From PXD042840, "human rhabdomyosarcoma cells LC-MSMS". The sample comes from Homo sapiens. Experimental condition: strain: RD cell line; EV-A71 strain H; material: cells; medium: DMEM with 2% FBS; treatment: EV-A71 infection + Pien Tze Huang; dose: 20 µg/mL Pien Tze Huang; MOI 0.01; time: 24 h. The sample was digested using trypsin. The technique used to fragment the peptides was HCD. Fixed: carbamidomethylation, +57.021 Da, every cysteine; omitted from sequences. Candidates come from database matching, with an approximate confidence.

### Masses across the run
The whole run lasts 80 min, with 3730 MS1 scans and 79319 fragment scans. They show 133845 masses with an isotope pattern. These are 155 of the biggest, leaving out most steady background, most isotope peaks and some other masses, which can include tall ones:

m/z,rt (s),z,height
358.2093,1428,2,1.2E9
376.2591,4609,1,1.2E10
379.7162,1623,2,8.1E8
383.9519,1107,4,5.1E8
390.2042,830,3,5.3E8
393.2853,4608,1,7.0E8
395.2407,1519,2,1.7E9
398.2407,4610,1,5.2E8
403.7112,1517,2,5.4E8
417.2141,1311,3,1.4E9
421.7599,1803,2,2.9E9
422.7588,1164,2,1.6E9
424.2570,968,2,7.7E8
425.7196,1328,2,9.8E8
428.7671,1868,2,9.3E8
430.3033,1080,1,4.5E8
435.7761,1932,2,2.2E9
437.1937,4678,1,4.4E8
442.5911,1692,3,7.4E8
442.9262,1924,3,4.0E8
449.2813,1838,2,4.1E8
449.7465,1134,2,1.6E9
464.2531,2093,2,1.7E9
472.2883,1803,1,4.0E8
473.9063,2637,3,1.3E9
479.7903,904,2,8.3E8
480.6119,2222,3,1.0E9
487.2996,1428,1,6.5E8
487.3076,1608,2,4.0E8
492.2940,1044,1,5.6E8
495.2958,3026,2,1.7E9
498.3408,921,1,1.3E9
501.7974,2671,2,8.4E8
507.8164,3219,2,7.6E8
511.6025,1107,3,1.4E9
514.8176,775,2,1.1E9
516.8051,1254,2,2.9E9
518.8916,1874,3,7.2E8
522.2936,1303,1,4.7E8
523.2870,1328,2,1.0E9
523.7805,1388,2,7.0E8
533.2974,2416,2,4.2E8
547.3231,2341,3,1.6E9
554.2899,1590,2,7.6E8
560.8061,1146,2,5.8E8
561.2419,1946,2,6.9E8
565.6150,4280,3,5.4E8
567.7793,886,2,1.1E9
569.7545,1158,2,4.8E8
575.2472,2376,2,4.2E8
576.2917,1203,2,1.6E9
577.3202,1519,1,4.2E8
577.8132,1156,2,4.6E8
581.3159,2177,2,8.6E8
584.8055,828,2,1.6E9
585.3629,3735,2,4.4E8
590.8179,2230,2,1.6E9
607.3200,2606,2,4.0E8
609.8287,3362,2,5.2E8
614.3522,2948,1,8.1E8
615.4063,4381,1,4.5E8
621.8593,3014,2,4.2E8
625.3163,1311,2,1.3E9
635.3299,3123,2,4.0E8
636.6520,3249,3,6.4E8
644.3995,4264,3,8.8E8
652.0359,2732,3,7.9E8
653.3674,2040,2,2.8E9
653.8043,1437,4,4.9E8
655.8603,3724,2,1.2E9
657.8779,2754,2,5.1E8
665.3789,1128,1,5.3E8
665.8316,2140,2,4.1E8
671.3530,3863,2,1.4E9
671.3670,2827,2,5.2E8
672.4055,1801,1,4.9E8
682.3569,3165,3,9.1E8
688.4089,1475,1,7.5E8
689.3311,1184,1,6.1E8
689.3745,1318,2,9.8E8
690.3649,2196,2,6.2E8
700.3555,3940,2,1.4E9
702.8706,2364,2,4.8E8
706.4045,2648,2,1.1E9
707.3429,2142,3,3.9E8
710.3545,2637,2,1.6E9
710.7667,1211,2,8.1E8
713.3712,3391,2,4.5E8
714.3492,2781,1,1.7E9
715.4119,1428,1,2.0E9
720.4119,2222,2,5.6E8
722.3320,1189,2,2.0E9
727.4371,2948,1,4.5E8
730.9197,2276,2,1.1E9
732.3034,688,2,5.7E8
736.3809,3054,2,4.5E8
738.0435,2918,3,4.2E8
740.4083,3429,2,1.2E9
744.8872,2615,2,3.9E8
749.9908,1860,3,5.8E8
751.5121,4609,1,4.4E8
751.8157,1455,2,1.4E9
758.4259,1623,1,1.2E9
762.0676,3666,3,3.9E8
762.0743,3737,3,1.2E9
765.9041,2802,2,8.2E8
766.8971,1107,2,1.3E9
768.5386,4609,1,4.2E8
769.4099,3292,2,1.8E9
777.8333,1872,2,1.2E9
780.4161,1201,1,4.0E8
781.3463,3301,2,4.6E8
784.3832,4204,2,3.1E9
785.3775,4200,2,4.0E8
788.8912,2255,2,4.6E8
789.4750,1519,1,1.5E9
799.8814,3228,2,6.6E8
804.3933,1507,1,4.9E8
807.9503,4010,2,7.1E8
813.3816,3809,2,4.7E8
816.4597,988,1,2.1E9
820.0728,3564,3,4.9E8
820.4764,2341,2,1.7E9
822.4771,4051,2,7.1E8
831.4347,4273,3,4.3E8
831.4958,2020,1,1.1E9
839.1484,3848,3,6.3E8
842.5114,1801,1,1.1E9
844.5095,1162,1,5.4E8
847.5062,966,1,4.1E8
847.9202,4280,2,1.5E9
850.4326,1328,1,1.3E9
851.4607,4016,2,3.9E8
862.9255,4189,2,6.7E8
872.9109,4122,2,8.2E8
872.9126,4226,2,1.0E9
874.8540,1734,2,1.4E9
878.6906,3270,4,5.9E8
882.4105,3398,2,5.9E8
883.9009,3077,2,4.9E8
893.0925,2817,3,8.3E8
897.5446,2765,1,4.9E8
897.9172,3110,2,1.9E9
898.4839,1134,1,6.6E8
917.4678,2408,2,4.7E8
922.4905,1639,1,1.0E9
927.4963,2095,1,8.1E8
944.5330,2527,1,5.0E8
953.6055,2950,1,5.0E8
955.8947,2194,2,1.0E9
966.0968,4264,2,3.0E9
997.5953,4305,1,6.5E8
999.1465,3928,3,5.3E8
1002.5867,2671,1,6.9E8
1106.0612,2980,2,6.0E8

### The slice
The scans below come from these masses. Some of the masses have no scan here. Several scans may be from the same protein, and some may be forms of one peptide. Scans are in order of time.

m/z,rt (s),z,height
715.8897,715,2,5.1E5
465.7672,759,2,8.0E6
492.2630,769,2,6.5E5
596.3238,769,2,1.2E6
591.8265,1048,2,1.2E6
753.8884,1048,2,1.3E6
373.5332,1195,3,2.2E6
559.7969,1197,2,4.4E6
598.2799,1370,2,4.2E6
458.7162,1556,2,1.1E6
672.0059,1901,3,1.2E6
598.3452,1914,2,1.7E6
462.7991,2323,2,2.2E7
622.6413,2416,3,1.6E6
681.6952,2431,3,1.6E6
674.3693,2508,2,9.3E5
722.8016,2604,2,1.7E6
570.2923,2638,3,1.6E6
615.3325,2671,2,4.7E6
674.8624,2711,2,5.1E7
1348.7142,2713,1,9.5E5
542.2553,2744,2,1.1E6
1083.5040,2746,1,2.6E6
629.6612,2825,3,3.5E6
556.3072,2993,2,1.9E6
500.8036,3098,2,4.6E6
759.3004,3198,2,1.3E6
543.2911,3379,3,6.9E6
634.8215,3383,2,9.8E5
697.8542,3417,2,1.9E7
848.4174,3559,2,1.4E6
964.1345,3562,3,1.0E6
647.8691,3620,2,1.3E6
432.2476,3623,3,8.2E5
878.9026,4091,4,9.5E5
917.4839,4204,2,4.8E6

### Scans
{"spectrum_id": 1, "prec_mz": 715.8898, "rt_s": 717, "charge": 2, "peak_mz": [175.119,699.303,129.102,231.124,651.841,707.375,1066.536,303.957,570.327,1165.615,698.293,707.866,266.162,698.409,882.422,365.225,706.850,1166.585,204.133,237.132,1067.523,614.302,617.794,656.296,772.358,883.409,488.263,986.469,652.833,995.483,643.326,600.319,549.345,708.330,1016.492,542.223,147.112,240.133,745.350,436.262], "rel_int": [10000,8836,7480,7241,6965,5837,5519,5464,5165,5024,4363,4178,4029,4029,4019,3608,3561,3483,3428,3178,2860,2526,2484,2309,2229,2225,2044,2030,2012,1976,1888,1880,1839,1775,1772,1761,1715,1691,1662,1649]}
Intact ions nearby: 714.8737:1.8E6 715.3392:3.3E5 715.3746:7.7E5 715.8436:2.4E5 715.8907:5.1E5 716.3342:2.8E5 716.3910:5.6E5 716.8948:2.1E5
Top hit: KHVALHQEFHGK - near certain
Protein: Protein FMC1 homolog (FMC1, Q96HJ9)
Explained peaks:
- y1-H2O, 129.102
- y1, 147.112
- y2, 204.133
- b2, 266.162
- b3, 365.225
- b4, 436.262
- y4, 488.263
- b5, 549.345
- y11-NH3++, 643.326
- y11++, 651.841
- p-NH3++, 707.375
- y6, 745.350
- y7, 882.422
- y8, 995.483
- y9, 1066.536
- y10, 1165.615

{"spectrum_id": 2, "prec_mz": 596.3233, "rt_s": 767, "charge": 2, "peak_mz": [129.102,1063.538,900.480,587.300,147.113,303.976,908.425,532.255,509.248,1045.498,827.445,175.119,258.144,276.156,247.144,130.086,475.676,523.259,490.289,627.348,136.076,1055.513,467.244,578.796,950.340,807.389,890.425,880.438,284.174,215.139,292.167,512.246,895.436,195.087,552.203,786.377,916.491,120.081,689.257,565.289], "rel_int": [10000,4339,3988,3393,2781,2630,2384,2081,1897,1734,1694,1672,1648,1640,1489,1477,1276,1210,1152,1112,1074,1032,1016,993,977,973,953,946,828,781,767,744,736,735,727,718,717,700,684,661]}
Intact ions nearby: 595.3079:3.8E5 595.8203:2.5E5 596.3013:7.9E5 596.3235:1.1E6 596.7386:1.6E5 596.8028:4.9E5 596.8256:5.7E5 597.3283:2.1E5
Top hit: KYSSVHTIEK - near certain
Protein: B-cell receptor-associated protein 29 (BCAP29, Q9UHQ4)
Explained peaks:
- y1-H2O, 129.102
- y1-NH3, 130.086
- immonium Y, 136.076
- y1, 147.113
- y2-H2O, 258.144
- y2, 276.156
- b2, 292.167
- y4, 490.289
- y5, 627.348
- b7-NH3, 786.377
- y8, 900.480
- b8, 916.491
- y9, 1063.538

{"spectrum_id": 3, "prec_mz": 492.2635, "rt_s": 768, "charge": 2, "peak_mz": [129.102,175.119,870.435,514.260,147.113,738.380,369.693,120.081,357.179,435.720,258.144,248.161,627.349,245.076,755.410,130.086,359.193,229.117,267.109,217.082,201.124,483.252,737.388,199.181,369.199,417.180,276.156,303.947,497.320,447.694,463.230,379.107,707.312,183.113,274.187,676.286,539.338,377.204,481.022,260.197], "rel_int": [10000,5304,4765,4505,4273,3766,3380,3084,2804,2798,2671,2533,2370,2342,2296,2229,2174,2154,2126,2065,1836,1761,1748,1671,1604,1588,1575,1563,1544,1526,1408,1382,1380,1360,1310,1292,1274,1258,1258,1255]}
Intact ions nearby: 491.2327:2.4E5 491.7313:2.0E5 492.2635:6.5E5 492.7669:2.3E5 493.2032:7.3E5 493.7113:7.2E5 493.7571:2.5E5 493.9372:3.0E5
Top hit: LDQIHETK - near certain
Protein: Rab-like protein 3 (RABL3, Q5HYI8)
Explained peaks:
- y1-H2O, 129.102
- y1-NH3, 130.086
- y1, 147.113
- a2, 201.124
- b2, 229.117
- y2, 248.161
- int. HE, 267.109
- b3, 357.179
- y3-H2O, 359.193
- y6-H2O++, 369.199
- y6-NH3++, 369.693
- y3, 377.204
- y7++, 435.720
- p-H2O++, 483.252
- y4, 514.260
- y5, 627.349
- y6-H2O, 737.388
- y6-NH3, 738.380
- y6, 755.410
- y7, 870.435

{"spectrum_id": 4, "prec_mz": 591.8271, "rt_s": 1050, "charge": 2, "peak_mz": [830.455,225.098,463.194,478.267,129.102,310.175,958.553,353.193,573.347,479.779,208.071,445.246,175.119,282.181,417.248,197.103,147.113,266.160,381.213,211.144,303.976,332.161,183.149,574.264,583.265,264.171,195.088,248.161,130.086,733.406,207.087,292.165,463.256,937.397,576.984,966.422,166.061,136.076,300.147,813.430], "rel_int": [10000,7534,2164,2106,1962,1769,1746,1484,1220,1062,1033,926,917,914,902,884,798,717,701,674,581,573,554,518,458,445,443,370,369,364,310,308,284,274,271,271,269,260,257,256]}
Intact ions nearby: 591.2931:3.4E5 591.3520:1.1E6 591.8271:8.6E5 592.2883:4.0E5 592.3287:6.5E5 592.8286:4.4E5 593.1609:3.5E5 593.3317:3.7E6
Top hit: SHKPSGLVMAR - likely
Protein: Dual specificity mitogen-activated protein kinase kinase 1 (MAP2K1, Q02750), if the peptide is right
Explained peaks:
- y1, 175.119
- a2, 197.103
- b2-H2O, 207.087
- b2, 225.098
- int. HK, 266.160
- b3, 353.193
- y9++, 479.779
- y7, 733.406
- y8-NH3, 813.430
- y8, 830.455
- y9, 958.553

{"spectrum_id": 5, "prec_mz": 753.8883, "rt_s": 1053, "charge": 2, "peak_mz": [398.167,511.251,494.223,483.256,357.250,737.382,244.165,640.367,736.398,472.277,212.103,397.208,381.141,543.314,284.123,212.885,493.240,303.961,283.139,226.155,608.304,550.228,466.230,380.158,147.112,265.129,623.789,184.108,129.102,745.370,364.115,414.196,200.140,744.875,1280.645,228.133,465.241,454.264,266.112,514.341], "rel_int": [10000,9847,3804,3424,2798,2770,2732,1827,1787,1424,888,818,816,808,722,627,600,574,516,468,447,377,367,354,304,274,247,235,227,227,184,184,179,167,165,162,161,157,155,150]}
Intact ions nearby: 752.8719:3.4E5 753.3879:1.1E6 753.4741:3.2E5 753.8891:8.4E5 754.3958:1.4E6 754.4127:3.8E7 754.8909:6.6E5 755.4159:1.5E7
Top hit: no reliable match

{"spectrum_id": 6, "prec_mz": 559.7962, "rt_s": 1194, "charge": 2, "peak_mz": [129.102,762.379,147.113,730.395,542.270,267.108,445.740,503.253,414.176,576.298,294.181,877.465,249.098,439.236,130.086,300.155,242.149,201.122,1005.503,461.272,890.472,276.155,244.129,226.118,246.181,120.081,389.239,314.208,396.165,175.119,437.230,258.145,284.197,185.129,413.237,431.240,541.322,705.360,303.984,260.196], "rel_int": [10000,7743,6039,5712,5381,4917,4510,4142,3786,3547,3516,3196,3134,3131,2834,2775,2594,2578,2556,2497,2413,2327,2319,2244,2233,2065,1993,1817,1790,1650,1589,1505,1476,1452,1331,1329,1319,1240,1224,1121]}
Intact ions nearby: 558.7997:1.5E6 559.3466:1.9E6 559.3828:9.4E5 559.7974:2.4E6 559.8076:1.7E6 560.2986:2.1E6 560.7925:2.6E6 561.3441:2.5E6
Top hit: IDKWDGSAVK - near certain
Protein: Signal peptidase complex subunit 2 (SPCS2, Q15005)
Explained peaks:
- y1-H2O, 129.102
- y1-NH3, 130.086
- y1, 147.113
- a2, 201.122
- y2, 246.181
- int. SAV, 258.145
- y8-NH3++, 437.230
- y8++, 445.740
- y5, 461.272
- y9++, 503.253
- y6, 576.298
- y7, 762.379
- y8, 890.472
- y9, 1005.503

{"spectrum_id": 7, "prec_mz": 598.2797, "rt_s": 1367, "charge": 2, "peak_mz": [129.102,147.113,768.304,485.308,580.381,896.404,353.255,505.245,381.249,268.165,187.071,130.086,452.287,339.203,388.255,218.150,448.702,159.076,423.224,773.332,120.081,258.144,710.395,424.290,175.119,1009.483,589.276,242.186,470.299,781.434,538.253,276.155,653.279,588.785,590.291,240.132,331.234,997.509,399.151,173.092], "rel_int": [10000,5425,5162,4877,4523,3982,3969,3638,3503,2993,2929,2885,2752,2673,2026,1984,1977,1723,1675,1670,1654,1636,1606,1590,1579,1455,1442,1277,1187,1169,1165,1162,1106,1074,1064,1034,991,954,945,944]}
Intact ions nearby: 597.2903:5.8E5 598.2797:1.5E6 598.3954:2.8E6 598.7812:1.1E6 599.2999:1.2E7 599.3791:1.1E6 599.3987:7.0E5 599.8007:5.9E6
Top hit: GELKDDDFEK - near certain
Protein: Dual specificity mitogen-activated protein kinase kinase 1 (MAP2K1, Q02750)
Explained peaks:
- immonium F, 120.081
- y1-H2O, 129.102
- y1-NH3, 130.086
- y1, 147.113
- a2, 159.076
- b2, 187.071
- int. LK, 242.186
- y2-H2O, 258.144
- y2, 276.155
- y3, 423.224
- y7++, 448.702
- y8++, 505.245
- y4, 538.253
- p-H2O++, 589.276
- y5, 653.279
- y6, 768.304
- b7, 773.332
- y7, 896.404
- y8, 1009.483

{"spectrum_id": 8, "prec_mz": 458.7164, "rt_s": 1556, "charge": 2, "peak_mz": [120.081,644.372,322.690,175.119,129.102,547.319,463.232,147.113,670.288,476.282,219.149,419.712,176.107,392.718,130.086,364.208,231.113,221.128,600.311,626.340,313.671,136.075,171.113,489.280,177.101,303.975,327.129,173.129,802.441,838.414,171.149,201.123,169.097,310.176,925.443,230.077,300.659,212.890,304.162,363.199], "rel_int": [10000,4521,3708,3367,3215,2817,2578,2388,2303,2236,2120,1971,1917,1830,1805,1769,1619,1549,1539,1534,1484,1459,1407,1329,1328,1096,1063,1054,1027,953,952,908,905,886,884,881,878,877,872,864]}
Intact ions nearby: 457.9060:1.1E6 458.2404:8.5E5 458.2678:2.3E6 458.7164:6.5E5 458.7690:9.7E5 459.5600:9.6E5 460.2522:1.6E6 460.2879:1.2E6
Top hit: FVDNMYK - very likely
Protein: G-patch domain and KOW motifs-containing protein (GPKOW, Q92917)
Explained peaks:
- immonium F, 120.081
- y1-H2O, 129.102
- y1-NH3, 130.086
- immonium Y, 136.075
- y1, 147.113
- a2, 219.149
- y2, 310.176
- y5-NH3++, 327.129
- y5, 670.288
Likely also present: LGTPALTSR (2+), giving b2 171.113, y1 175.119, y3 363.199, y4 476.282, y5 547.319, y6 644.372, y8 802.441

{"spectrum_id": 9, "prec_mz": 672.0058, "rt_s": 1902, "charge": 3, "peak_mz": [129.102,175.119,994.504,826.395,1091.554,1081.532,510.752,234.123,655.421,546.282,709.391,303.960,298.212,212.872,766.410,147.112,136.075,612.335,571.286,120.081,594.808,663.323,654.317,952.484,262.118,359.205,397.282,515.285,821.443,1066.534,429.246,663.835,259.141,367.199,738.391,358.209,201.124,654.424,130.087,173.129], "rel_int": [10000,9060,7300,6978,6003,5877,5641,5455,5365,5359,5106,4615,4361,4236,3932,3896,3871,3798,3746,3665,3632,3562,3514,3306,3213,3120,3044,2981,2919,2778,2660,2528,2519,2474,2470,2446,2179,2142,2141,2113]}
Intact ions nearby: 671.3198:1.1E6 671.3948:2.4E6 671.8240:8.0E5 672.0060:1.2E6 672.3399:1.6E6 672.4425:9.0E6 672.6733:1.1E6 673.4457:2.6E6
Top hit: VPASETSPGPPPMGPPPPSSK - very likely
Protein: Steroid receptor RNA activator 1 (SRA1, Q9HD15)
Explained peaks:
- y1-H2O, 129.102
- y1-NH3, 130.087
- y1, 147.112
- y5, 515.285
- y11++, 546.282
- y12++, 594.808
- y6, 612.335
- y7, 709.391
- y8, 766.410
- b9, 826.395
- y10, 994.504
- y11, 1091.554

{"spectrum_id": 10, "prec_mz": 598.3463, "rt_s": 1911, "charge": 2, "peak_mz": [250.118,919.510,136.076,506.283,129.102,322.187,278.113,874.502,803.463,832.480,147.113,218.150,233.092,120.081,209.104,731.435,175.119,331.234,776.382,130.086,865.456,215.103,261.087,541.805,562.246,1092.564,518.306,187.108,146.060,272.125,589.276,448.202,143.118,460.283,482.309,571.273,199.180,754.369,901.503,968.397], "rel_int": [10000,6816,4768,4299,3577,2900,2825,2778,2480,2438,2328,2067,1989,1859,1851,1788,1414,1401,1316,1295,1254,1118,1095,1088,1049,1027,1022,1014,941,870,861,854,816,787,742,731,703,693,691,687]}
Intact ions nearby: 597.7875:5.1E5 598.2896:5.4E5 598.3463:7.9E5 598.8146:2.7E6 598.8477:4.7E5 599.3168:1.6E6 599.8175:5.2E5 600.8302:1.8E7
Top hit: IAHAGSLTNLAK - near certain
Protein: Nucleolar protein 56 (NOP56, O00567)
Explained peaks:
- y1-H2O, 129.102
- y1-NH3, 130.086
- y1, 147.113
- y2, 218.150
- b3, 322.187
- y3, 331.234
- y10++, 506.283
- y11++, 541.805
- y8, 803.463
- b9, 865.456
- y9, 874.502

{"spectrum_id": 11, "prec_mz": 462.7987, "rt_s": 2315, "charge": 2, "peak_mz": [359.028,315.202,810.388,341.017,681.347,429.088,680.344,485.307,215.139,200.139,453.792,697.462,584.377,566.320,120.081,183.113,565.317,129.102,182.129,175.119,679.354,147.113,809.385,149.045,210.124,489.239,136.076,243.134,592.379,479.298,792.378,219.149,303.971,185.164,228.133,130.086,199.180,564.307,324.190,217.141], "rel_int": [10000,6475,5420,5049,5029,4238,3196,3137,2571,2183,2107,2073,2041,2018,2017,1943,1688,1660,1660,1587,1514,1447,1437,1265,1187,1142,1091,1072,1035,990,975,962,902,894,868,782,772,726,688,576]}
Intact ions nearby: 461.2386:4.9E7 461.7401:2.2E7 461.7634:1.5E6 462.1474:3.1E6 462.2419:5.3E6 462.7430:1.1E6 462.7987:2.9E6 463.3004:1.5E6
Top hit: QVLKD(-h2o)LVK - likely
Protein: Eukaryotic translation initiation factor 3 subunit E (EIF3E, P60228), if the peptide is right
Explained peaks:
- y1-H2O, 129.102
- y1-NH3, 130.086
- y1, 147.113
- a2, 200.139
- b2-H2O, 210.124
- b2, 228.133
- b3-NH3, 324.190
- p-H2O++, 453.792
- b5, 566.320
- y5, 584.377
- y6, 697.462

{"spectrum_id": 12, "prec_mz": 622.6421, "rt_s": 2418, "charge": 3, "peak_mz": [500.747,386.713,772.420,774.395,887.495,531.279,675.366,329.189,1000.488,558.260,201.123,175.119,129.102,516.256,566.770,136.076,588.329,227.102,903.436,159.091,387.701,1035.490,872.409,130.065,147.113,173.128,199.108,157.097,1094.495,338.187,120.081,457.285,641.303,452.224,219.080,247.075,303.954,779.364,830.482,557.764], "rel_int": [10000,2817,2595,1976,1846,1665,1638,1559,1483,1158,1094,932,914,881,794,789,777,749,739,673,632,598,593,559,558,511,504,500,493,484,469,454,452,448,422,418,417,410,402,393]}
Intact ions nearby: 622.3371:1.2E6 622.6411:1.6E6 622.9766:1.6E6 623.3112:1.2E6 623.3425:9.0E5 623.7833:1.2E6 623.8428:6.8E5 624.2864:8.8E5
Top hit: SPDGAHLTWEPPSVTSGK - toss-up
Protein: Host cell factor 1 (HCFC1, P51610), if the peptide is right
Explained peaks:
- y1-H2O, 129.102
- y1, 147.113
- a2, 157.097
- immonium W, 159.091
- y7++, 338.187
- y8++, 386.713
- y7, 675.366
- y8, 772.420
- b8, 779.364
- b10, 1094.495

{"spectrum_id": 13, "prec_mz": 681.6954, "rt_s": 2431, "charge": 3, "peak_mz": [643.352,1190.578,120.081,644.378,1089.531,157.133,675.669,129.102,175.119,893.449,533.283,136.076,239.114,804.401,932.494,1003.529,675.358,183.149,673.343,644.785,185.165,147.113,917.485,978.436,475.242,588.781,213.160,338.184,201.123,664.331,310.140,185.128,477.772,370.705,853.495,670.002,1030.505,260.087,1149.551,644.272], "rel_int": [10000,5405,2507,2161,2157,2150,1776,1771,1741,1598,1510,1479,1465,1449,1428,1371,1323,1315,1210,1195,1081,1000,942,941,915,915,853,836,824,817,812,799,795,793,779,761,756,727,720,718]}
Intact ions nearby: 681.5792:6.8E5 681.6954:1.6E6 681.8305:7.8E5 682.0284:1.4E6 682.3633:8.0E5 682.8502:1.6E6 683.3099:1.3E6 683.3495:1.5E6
Top hit: RATISNPITGDLETVHYR - near certain
Protein: Prolyl 4-hydroxylase subunit alpha-1 (P4HA1, P13674)
Explained peaks:
- immonium Y, 136.076
- y1, 175.119
- int. IS, 201.123
- y2, 338.184
- b7++, 370.705
- y3, 475.242
- b9++, 477.772
- b6, 643.352
- y5, 675.358
- y6, 804.401
- b8, 853.495
- y7, 917.485
- y9, 1089.531
- y10, 1190.578

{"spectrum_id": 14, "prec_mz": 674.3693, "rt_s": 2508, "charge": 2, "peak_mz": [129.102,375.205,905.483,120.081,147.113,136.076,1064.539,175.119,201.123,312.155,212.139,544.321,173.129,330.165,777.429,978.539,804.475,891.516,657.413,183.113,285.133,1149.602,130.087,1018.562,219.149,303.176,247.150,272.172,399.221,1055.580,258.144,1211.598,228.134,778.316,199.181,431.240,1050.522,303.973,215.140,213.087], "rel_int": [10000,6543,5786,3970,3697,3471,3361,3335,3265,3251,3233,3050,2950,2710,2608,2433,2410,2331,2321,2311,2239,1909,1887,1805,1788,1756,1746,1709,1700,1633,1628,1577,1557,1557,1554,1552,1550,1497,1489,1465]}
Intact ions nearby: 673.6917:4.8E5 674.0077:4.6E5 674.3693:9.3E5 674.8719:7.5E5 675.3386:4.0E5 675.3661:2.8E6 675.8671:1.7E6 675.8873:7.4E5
Top hit: ISELGAGNGGVVFK - very likely
Protein: Dual specificity mitogen-activated protein kinase kinase 1 (MAP2K1, Q02750)
Explained peaks:
- immonium F, 120.081
- y1-H2O, 129.102
- y1-NH3, 130.087
- y1, 147.113
- a2, 173.129
- b2-H2O, 183.113
- b2, 201.123
- b3-H2O, 312.155
- b3, 330.165
- y8, 777.429
- y10, 905.483
- y11, 1018.562

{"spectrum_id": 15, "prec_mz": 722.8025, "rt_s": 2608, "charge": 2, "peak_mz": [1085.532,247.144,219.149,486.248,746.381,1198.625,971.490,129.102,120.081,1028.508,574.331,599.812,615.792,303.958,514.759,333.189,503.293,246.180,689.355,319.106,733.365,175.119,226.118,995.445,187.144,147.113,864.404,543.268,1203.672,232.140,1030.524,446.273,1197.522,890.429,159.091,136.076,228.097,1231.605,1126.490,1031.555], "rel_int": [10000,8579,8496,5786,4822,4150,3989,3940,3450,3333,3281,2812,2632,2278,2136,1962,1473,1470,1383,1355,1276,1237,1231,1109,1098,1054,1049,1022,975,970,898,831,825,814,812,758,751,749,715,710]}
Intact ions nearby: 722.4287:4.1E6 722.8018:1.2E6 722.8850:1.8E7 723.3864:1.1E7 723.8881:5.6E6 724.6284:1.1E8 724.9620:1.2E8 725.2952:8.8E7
Top hit: SCAMMMGCVIER - very likely
Protein: Large ribosomal subunit protein mL39 (MRPL39, Q9NYK5)
Explained peaks:
- y1, 175.119
- b3, 319.106
- y6, 733.365
- y7, 864.404
- y8, 995.445
- y9, 1126.490
- y10, 1197.522

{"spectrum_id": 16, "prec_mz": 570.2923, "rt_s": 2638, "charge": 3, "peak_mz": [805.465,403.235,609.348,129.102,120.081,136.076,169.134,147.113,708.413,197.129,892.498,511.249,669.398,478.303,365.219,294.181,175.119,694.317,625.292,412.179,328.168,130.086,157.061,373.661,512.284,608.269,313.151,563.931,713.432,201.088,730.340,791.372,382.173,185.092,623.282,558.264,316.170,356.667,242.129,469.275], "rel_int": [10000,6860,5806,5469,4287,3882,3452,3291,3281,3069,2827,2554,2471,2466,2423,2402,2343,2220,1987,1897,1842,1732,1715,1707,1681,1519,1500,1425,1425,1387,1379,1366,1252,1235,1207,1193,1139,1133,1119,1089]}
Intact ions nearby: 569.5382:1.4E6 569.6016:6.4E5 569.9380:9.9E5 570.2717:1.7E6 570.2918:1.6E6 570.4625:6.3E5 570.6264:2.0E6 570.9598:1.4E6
Top hit: EGKDVNSSSPVMLAFK - near certain
Protein: Translin-associated protein X (TSNAX, Q99598)
Explained peaks:
- immonium F, 120.081
- y1-H2O, 129.102
- y1-NH3, 130.086
- y1, 147.113
- int. PV-CO, 169.134
- int. SP, 185.092
- int. PV, 197.129
- y2, 294.181
- b6-H2O++, 313.151
- int. MLA, 316.170
- int. PVM, 328.168
- b7-H2O++, 356.667
- y3, 365.219
- y7++, 403.235
- b4-H2O, 412.179
- y4, 478.303
- b5-H2O, 511.249
- y5, 609.348
- b6-H2O, 625.292
- y6, 708.413
- b7, 730.340
- y7, 805.465
- y8, 892.498

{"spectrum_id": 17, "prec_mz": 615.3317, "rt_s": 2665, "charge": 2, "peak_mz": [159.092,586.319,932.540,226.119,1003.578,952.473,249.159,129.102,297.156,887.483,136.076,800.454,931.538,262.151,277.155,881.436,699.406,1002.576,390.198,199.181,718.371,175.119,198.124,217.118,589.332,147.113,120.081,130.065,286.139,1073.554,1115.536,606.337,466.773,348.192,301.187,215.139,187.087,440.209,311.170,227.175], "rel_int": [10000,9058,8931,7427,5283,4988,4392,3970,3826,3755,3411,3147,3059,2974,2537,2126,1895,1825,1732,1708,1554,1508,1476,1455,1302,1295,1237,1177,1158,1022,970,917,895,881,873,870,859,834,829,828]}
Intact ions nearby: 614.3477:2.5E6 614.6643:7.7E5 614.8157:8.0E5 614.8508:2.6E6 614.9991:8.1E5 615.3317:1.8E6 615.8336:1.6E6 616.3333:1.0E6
Top hit: GVWSTLPVNEK - near certain
Protein: YTH domain-containing protein 1 (YTHDC1, Q96MU7)
Explained peaks:
- a2, 129.102
- y1, 147.113
- immonium W, 159.092
- int. PVN, 311.170
- y3, 390.198
- y5, 586.319
- y6, 699.406
- y7, 800.454
- y8, 887.483
- y9, 1073.554

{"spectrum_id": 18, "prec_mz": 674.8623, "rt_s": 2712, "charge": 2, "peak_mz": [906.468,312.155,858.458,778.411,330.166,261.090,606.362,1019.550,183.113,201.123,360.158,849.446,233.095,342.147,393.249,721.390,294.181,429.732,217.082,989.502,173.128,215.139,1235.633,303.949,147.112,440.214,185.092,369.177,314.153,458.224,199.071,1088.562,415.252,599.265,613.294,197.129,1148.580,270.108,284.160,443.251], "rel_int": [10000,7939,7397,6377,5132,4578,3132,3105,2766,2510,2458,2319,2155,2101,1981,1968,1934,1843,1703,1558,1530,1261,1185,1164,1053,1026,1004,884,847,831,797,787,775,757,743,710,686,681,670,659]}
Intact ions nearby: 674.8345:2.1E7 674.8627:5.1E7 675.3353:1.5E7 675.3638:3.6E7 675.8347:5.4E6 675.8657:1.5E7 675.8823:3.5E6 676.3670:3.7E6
Compared with scan 14, this peptide measures about 0.99 Da heavier. Recurring here: scan 14's b2, b3 and y1. Moved by the same mass: scan 14's y8 to 778.411, y10 to 906.468, y11 to 1019.550.
Top hit: ISELGAGN(deam)GGVVFK - near certain
Protein: Dual specificity mitogen-activated protein kinase kinase 1 (MAP2K1, Q02750)
Explained peaks:
- y1, 147.112
- a2, 173.128
- b2-H2O, 183.113
- int. SE-H2O, 199.071
- b2, 201.123
- int. SE, 217.082
- y2, 294.181
- b3-H2O, 312.155
- b3, 330.166
- y3, 393.249
- a4, 415.252
- b4, 443.251
- y6, 606.362
- y7, 721.390
- y8, 778.411
- y9, 849.446
- y10, 906.468
- y11, 1019.550
- y13, 1235.633

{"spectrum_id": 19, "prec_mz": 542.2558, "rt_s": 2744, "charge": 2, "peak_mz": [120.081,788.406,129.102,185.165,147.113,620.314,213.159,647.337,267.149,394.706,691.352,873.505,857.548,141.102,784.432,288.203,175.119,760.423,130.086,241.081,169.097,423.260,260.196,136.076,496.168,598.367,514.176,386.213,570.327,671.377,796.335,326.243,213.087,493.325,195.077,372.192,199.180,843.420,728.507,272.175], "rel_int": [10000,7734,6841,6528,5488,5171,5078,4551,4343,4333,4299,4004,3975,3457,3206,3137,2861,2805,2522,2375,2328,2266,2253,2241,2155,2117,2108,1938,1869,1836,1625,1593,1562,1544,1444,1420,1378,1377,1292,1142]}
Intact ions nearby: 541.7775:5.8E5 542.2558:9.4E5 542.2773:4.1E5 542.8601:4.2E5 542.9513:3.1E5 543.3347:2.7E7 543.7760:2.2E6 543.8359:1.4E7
Top hit: (pyro)-QEGDTFYIK - near certain
Protein: Cellular retinoic acid-binding protein 2 (CRABP2, P29373)
Explained peaks:
- immonium F, 120.081
- y1-H2O, 129.102
- y1-NH3, 130.086
- immonium Y, 136.076
- y1, 147.113
- a2, 213.087
- b2, 241.081
- y2, 260.196
- y3, 423.260
- b5-H2O, 496.168
- b5, 514.176
- y4, 570.327
- y5, 671.377
- y7, 843.420

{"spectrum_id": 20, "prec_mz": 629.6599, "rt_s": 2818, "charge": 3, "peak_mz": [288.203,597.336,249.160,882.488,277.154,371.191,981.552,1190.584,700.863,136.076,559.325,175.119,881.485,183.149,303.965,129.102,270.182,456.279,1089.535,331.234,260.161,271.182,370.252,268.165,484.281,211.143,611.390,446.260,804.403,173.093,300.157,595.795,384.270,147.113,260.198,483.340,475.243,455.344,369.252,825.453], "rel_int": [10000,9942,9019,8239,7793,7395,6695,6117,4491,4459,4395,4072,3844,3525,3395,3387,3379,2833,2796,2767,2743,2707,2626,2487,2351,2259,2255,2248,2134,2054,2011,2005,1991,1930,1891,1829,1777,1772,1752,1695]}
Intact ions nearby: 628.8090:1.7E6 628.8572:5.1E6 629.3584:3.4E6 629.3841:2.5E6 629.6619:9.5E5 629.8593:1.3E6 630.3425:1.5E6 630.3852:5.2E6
Compared with scan 13, this peptide measures about 156.11 Da lighter. The peaks in common include scan 13's y1, y3, y6, y9 and y10.
Top hit: ATISNPITGDLETVHYR - very likely
Protein: Prolyl 4-hydroxylase subunit alpha-1 (P4HA1, P13674)
Explained peaks:
- immonium Y, 136.076
- b2, 173.093
- y1, 175.119
- b3-H2O, 268.165
- y3, 475.243
- y10++, 595.795
- y12++, 700.863
- y6, 804.403
- y9, 1089.535
- y10, 1190.584

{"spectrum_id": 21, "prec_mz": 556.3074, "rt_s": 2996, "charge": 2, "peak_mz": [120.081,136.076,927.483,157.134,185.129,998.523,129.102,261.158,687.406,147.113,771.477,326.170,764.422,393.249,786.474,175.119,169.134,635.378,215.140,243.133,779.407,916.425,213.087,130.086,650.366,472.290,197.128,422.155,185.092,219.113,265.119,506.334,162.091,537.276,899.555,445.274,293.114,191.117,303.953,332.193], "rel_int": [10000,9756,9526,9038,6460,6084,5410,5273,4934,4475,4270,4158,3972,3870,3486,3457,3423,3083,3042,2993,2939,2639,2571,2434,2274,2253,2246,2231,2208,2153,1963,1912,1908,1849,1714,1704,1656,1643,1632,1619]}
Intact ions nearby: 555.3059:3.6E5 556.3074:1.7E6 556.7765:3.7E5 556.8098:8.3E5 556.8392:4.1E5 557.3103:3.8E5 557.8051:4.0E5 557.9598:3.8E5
Top hit: IAYEEIFVK - near certain
Protein: Tissue factor pathway inhibitor (TFPI, P10646)
Explained peaks:
- immonium F, 120.081
- y1-H2O, 129.102
- y1-NH3, 130.086
- immonium Y, 136.076
- y1, 147.113
- a2, 157.134
- b2, 185.129
- int. EI-CO, 215.140
- int. EI, 243.133
- int. IF, 261.158
- int. YE-CO, 265.119
- int. YE, 293.114
- y3, 393.249
- int. YEE, 422.155
- y4, 506.334
- y5, 635.378
- y6, 764.422
- y7, 927.483
- y8, 998.523
Likely also present: DPLVIELGQK (2+), giving b2 213.087, b3 326.170, y3 332.193, y4 445.274, y6 687.406, y7 786.474, y8 899.555

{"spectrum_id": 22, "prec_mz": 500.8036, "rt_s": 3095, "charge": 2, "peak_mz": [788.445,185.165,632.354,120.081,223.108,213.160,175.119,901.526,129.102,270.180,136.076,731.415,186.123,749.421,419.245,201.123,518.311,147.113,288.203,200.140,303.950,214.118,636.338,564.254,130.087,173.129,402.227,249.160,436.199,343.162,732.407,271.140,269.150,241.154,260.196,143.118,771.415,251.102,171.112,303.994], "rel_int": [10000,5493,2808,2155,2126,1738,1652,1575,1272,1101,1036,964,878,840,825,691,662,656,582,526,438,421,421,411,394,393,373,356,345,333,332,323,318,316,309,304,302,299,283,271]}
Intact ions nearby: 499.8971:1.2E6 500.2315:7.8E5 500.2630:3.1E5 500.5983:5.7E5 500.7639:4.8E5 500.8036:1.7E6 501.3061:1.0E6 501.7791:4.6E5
Top hit: VLGVNVMLR - near certain
Protein: Cellular retinoic acid-binding protein 2 (CRABP2, P29373)
Explained peaks:
- int. LG-CO, 143.118
- int. LG, 171.112
- y1, 175.119
- a2, 185.165
- int. VN-CO, 186.123
- b2, 213.160
- int. VN, 214.118
- b3, 270.180
- int. GVN, 271.140
- y2, 288.203
- y3, 419.245
- y4, 518.311
- y5, 632.354
- y6, 731.415
- y7-NH3, 771.415
- y7, 788.445
- y8, 901.526

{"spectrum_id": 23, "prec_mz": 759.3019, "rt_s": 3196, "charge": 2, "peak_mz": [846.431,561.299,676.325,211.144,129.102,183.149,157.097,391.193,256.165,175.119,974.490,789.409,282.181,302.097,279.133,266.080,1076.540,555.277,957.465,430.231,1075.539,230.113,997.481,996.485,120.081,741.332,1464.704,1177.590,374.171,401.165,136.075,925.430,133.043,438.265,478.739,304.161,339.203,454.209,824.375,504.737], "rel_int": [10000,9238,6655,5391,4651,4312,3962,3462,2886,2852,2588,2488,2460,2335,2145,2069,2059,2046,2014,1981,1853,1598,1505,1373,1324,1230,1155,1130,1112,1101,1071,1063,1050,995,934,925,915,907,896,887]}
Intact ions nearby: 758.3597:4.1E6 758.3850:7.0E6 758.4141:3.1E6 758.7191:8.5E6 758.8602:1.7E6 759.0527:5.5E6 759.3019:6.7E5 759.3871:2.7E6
Top hit: HFIDFCTMAECS - toss-up
Protein: A disintegrin and metalloproteinase with thrombospondin motifs 1 (ADAMTS1, Q9UHI8), if the peptide is right
Explained peaks:
- immonium F, 120.081
- immonium C(cam), 133.043
- y2, 266.080

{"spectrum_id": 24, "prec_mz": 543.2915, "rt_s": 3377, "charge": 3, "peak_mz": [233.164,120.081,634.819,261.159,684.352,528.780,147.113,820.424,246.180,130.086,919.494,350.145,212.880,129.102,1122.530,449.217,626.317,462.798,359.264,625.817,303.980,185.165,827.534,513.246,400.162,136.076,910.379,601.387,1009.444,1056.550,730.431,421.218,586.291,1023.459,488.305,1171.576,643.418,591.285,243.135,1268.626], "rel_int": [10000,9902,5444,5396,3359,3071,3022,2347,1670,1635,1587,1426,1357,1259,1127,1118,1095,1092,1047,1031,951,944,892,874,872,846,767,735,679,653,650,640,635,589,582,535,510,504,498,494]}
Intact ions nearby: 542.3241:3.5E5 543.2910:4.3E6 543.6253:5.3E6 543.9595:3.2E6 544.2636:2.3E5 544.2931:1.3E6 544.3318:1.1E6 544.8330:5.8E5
Top hit: FLVPDHVNMSELVK - near certain
Protein: Microtubule-associated protein 1 light chain 3 alpha (MAP1LC3A, Q9H492)
Explained peaks:
- immonium F, 120.081
- y1-H2O, 129.102
- y1-NH3, 130.086
- y1, 147.113
- a2, 233.164
- int. EL, 243.135
- y2, 246.180
- b2, 261.159
- int. PDH, 350.145
- y3, 359.264
- int. VPDH, 449.217
- y4, 488.305
- y9++, 528.780
- y10++, 586.291
- y11-H2O++, 625.817
- y11-H2O++ isotope, 626.317
- y11++, 634.819
- y12++, 684.352
- y7, 820.424
- y8, 919.494
- y9, 1056.550
- b10-H2O, 1122.530
- y10, 1171.576
- y11, 1268.626

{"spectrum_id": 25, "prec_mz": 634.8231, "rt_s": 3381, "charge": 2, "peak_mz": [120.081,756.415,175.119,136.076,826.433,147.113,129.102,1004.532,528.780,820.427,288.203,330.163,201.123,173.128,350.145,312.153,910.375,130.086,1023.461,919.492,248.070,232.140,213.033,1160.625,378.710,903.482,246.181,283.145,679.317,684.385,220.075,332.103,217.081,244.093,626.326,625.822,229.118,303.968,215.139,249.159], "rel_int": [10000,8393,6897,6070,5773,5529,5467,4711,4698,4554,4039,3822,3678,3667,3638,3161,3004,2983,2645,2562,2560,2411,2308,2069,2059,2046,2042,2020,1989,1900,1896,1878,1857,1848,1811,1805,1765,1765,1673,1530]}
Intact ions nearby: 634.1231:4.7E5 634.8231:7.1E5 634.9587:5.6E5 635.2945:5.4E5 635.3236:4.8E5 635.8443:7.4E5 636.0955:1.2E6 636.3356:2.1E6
Compared with scan 24, this peptide measures about 359.22 Da lighter. Recurring here: that scan's y1, y2, y7, y8 and y9++.
Top hit: PDHVNMSELVK - near certain
Protein: Microtubule-associated protein 1 light chain 3 alpha (MAP1LC3A, Q9H492)
Explained peaks:
- y1-H2O, 129.102
- y1-NH3, 130.086
- y1, 147.113
- y2, 246.181
- b3, 350.145
- y9++, 528.780
- y7, 820.427
- b8, 910.375
- y8, 919.492
- b9, 1023.461

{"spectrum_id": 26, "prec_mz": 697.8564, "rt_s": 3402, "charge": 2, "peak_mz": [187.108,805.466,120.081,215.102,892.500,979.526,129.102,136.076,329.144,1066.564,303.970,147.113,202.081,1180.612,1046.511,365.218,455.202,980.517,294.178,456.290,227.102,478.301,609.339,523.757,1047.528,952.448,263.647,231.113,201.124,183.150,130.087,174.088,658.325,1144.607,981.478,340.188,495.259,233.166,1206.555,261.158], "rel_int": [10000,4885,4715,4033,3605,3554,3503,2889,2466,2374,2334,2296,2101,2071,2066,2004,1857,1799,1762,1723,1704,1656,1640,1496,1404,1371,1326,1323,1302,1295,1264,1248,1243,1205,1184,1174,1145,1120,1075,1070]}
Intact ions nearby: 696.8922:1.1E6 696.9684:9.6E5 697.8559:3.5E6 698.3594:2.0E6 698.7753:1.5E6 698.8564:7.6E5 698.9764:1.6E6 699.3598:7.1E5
Relative to scan 16, the neutral mass is about 314.16 Da lighter. The peaks in common include scan 16's y1, y2, y3, y4, y5, y7 and y8.
Top hit: DVNSSSPVMLAFK - near certain
Protein: Translin-associated protein X (TSNAX, Q99598)
Explained peaks:
- immonium F, 120.081
- y1-H2O, 129.102
- y1-NH3, 130.087
- y1, 147.113
- int. NS-CO, 174.088
- a2, 187.108
- int. NS, 202.081
- b2, 215.102
- y2, 294.178
- b3, 329.144
- y3, 365.218
- y4, 478.301
- y5, 609.339
- y7, 805.466
- y8, 892.500
- y9, 979.526
- y10, 1066.564
- y11, 1180.612

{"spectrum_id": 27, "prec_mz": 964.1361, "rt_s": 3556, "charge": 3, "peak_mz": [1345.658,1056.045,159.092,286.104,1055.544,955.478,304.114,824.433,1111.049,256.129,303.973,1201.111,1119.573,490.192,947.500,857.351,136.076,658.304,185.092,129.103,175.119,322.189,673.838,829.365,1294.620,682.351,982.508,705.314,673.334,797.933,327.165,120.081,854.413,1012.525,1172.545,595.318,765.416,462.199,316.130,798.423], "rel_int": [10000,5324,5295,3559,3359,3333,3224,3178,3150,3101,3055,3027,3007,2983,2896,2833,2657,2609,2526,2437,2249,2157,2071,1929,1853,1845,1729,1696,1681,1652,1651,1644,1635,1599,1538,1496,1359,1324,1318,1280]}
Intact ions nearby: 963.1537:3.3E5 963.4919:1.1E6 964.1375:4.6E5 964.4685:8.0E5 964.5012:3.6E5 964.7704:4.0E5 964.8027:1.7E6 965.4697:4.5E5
Top hit: SSEWYQSLNLTHVPEHSAPIYEFR - very likely
Protein: Glucose-induced degradation protein 4 homolog (GID4, Q8IVV7)
Explained peaks:
- immonium F, 120.081
- immonium Y, 136.076
- immonium W, 159.092
- y1, 175.119
- int. SAP, 256.129
- b3-H2O, 286.104
- b3, 304.114
- int. EW, 316.130
- y2, 322.189
- a4, 462.199
- b4, 490.192
- y11++, 673.334
- y11++ isotope, 673.838
- y6, 824.433
- y16++, 955.478
- y8, 982.508
- y18++, 1055.544
- y18++ isotope, 1056.045
- y19-NH3++, 1111.049
- y9, 1119.573
- y20++, 1201.111
- y11, 1345.658

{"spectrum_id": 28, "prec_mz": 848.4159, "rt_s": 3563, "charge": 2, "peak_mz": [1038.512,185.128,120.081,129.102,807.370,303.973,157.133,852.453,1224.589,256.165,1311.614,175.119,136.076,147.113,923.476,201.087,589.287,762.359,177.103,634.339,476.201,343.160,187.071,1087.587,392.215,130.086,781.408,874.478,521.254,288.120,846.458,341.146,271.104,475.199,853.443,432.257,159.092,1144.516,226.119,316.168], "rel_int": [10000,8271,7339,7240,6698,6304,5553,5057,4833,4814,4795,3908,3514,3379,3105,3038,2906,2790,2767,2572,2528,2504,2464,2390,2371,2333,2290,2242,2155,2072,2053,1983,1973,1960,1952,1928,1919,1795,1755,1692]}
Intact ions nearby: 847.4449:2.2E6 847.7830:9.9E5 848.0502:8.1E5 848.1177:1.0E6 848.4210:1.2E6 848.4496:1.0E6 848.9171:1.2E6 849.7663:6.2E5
Top hit: ALAESWN(deam)AAFLESSAK - near certain
Protein: GTP-binding protein Rheb (RHEB, Q15382)
Explained peaks:
- immonium F, 120.081
- y1-H2O, 129.102
- y1-NH3, 130.086
- y1, 147.113
- a2, 157.133
- immonium W, 159.092
- b2, 185.128
- int. N(deam)A, 187.071
- int. AE, 201.087
- b3, 256.165
- int. AES, 288.120
- y4, 392.215
- y5, 521.254
- y6, 634.339
- y7, 781.408
- y8, 852.453
- y9, 923.476
- y10, 1038.512
- y11, 1224.589
- y12, 1311.614

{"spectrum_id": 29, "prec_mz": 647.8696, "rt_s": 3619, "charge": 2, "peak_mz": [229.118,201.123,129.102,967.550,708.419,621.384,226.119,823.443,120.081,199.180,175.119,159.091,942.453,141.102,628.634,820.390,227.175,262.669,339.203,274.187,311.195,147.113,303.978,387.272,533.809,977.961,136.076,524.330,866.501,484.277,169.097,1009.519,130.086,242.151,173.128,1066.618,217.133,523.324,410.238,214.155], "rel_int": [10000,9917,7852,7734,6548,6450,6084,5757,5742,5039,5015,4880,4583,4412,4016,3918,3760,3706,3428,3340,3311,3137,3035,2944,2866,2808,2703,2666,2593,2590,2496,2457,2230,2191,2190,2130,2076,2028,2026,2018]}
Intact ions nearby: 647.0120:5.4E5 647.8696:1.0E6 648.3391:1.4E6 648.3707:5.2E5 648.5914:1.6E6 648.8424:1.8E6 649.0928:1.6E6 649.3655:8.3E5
Top hit: DLVTSLKDYIK - very likely
Protein: Prolyl 4-hydroxylase subunit alpha-1 (P4HA1, P13674)
Explained peaks:
- y1-H2O, 129.102
- y1-NH3, 130.086
- immonium Y, 136.076
- y1, 147.113
- a2, 201.123
- b2, 229.118
- y8++, 484.277
- y9++, 533.809
- y7, 866.501
- y8, 967.550
- y9, 1066.618

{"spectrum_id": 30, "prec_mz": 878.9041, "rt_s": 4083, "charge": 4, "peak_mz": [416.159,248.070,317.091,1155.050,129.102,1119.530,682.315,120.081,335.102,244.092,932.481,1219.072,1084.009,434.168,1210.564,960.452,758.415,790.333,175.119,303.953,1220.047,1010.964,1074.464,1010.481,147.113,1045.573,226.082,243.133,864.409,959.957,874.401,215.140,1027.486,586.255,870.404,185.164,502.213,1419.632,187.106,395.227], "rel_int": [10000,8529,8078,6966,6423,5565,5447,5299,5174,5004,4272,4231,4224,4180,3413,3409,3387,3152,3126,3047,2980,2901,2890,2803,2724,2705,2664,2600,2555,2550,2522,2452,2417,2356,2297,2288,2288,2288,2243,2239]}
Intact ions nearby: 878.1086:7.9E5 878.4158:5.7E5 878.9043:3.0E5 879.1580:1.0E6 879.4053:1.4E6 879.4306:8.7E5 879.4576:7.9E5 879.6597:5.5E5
Top hit: SCSVIEDDGLQAAFTTAHELGHVFNMPHDDAK - very likely
Protein: A disintegrin and metalloproteinase with thrombospondin motifs 1 (ADAMTS1, Q9UHI8)
Explained peaks:
- immonium F, 120.081
- y1-H2O, 129.102
- y1, 147.113
- int. SV, 187.106
- int. IE-CO, 215.140
- int. IE, 243.133
- b2, 248.070
- b3-H2O, 317.091
- b3, 335.102
- b4-H2O, 416.159
- b4, 434.168
- y6, 682.315
- p-H2O++++, 874.401
- y17++, 959.957
- y17++ isotope, 960.452
- y18++, 1010.481
- y9, 1074.464
- y19++, 1084.009
- y20++, 1119.530
- y21++, 1155.050
- y22-NH3++, 1210.564
- y22++, 1219.072
- b23++, 1220.047

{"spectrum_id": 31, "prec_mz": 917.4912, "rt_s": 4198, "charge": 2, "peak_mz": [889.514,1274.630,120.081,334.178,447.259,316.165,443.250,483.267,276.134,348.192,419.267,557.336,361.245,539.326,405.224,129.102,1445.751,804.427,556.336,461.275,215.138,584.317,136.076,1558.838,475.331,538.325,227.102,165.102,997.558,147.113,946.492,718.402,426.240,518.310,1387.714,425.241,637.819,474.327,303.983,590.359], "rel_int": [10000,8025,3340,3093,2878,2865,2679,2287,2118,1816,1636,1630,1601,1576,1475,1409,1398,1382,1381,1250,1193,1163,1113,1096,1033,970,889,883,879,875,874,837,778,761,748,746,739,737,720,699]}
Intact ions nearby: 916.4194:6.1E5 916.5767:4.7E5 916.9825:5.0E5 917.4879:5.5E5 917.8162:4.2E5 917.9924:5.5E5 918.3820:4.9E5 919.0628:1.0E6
Top hit: VSFLIPECGILSEELK - very likely
Protein: Ribonuclease P protein subunit p40 (RPP40, O75818)
Explained peaks:
- immonium F, 120.081
- y1-H2O, 129.102
- y1, 147.113
- b3-H2O, 316.165
- b3, 334.178
- int. SFL, 348.192
- a4, 419.267
- int. ILSE, 443.250
- b4, 447.259
- int. SFLI, 461.275
- y11++, 637.819
- y6, 718.402
- y11, 1274.630
- y12, 1387.714
- b13, 1445.751

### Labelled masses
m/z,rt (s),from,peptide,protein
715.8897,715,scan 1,KHVALHQEFHGK,FMC1
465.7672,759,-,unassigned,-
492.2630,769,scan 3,LDQIHETK,RABL3
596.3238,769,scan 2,KYSSVHTIEK,BCAP29
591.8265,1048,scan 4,SHKPSGLVMAR (uncertain),"MAP2K1, if the peptide is right"
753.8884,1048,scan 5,unassigned,-
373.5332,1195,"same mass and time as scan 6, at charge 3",IDKWDGSAVK,SPCS2
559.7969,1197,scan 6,IDKWDGSAVK,SPCS2
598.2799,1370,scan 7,GELKDDDFEK,MAP2K1
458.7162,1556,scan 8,FVDNMYK,GPKOW
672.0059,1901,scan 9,VPASETSPGPPPMGPPPPSSK,SRA1
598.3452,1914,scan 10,IAHAGSLTNLAK,NOP56
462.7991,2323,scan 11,QVLKD(-h2o)LVK (uncertain),"EIF3E, if the peptide is right"
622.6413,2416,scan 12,SPDGAHLTWEPPSVTSGK (uncertain),"HCFC1, if the peptide is right"
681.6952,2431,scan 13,RATISNPITGDLETVHYR,P4HA1
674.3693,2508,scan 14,ISELGAGNGGVVFK,MAP2K1
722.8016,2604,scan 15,SCAMMMGCVIER,MRPL39
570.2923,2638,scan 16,EGKDVNSSSPVMLAFK,TSNAX
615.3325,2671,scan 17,GVWSTLPVNEK,YTHDC1
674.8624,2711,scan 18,ISELGAGN(deam)GGVVFK,MAP2K1
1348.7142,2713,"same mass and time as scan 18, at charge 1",ISELGAGN(deam)GGVVFK,MAP2K1
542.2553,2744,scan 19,(pyro)-QEGDTFYIK,CRABP2
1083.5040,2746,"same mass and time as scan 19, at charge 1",(pyro)-QEGDTFYIK,CRABP2
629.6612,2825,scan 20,ATISNPITGDLETVHYR,P4HA1
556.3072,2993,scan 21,IAYEEIFVK,TFPI
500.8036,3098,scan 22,VLGVNVMLR,CRABP2
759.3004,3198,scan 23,HFIDFCTMAECS (uncertain),"ADAMTS1, if the peptide is right"
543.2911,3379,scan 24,FLVPDHVNMSELVK,MAP1LC3A
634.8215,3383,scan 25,PDHVNMSELVK,MAP1LC3A
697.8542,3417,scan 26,DVNSSSPVMLAFK,TSNAX
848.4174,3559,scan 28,ALAESWN(deam)AAFLESSAK,RHEB
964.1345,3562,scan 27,SSEWYQSLNLTHVPEHSAPIYEFR,GID4
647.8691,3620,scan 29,DLVTSLKDYIK,P4HA1
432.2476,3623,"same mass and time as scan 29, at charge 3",DLVTSLKDYIK,P4HA1
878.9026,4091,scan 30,SCSVIEDDGLQAAFTTAHELGHVFNMPHDDAK,ADAMTS1
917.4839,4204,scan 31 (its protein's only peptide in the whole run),VSFLIPECGILSEELK,RPP40 (rests on one peptide)

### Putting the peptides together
- Scans 7, 14 and 18: 2 peptides of Dual specificity mitogen-activated protein kinase kinase 1 (MAP2K1, Q02750). These scans cover residues 61-84 of its 393 residues. Scan 4 may belong here too.
- Scans 13, 20 and 29: 3 peptides of Prolyl 4-hydroxylase subunit alpha-1 (P4HA1, P13674). These scans cover residues 37-47 and 362-379 of its 534 residues.
- Scans 16 and 26: 2 peptides of Translin-associated protein X (TSNAX, Q99598). These scans cover residues 25-40 of its 290 residues.
- Scans 19 and 22: 2 peptides of Cellular retinoic acid-binding protein 2 (CRABP2, P29373). These scans cover residues 22-30 and 46-54 of its 138 residues.
- Scans 24 and 25: 2 peptides of Microtubule-associated protein 1 light chain 3 alpha (MAP1LC3A, Q9H492). These scans cover residues 52-65 of its 121 residues.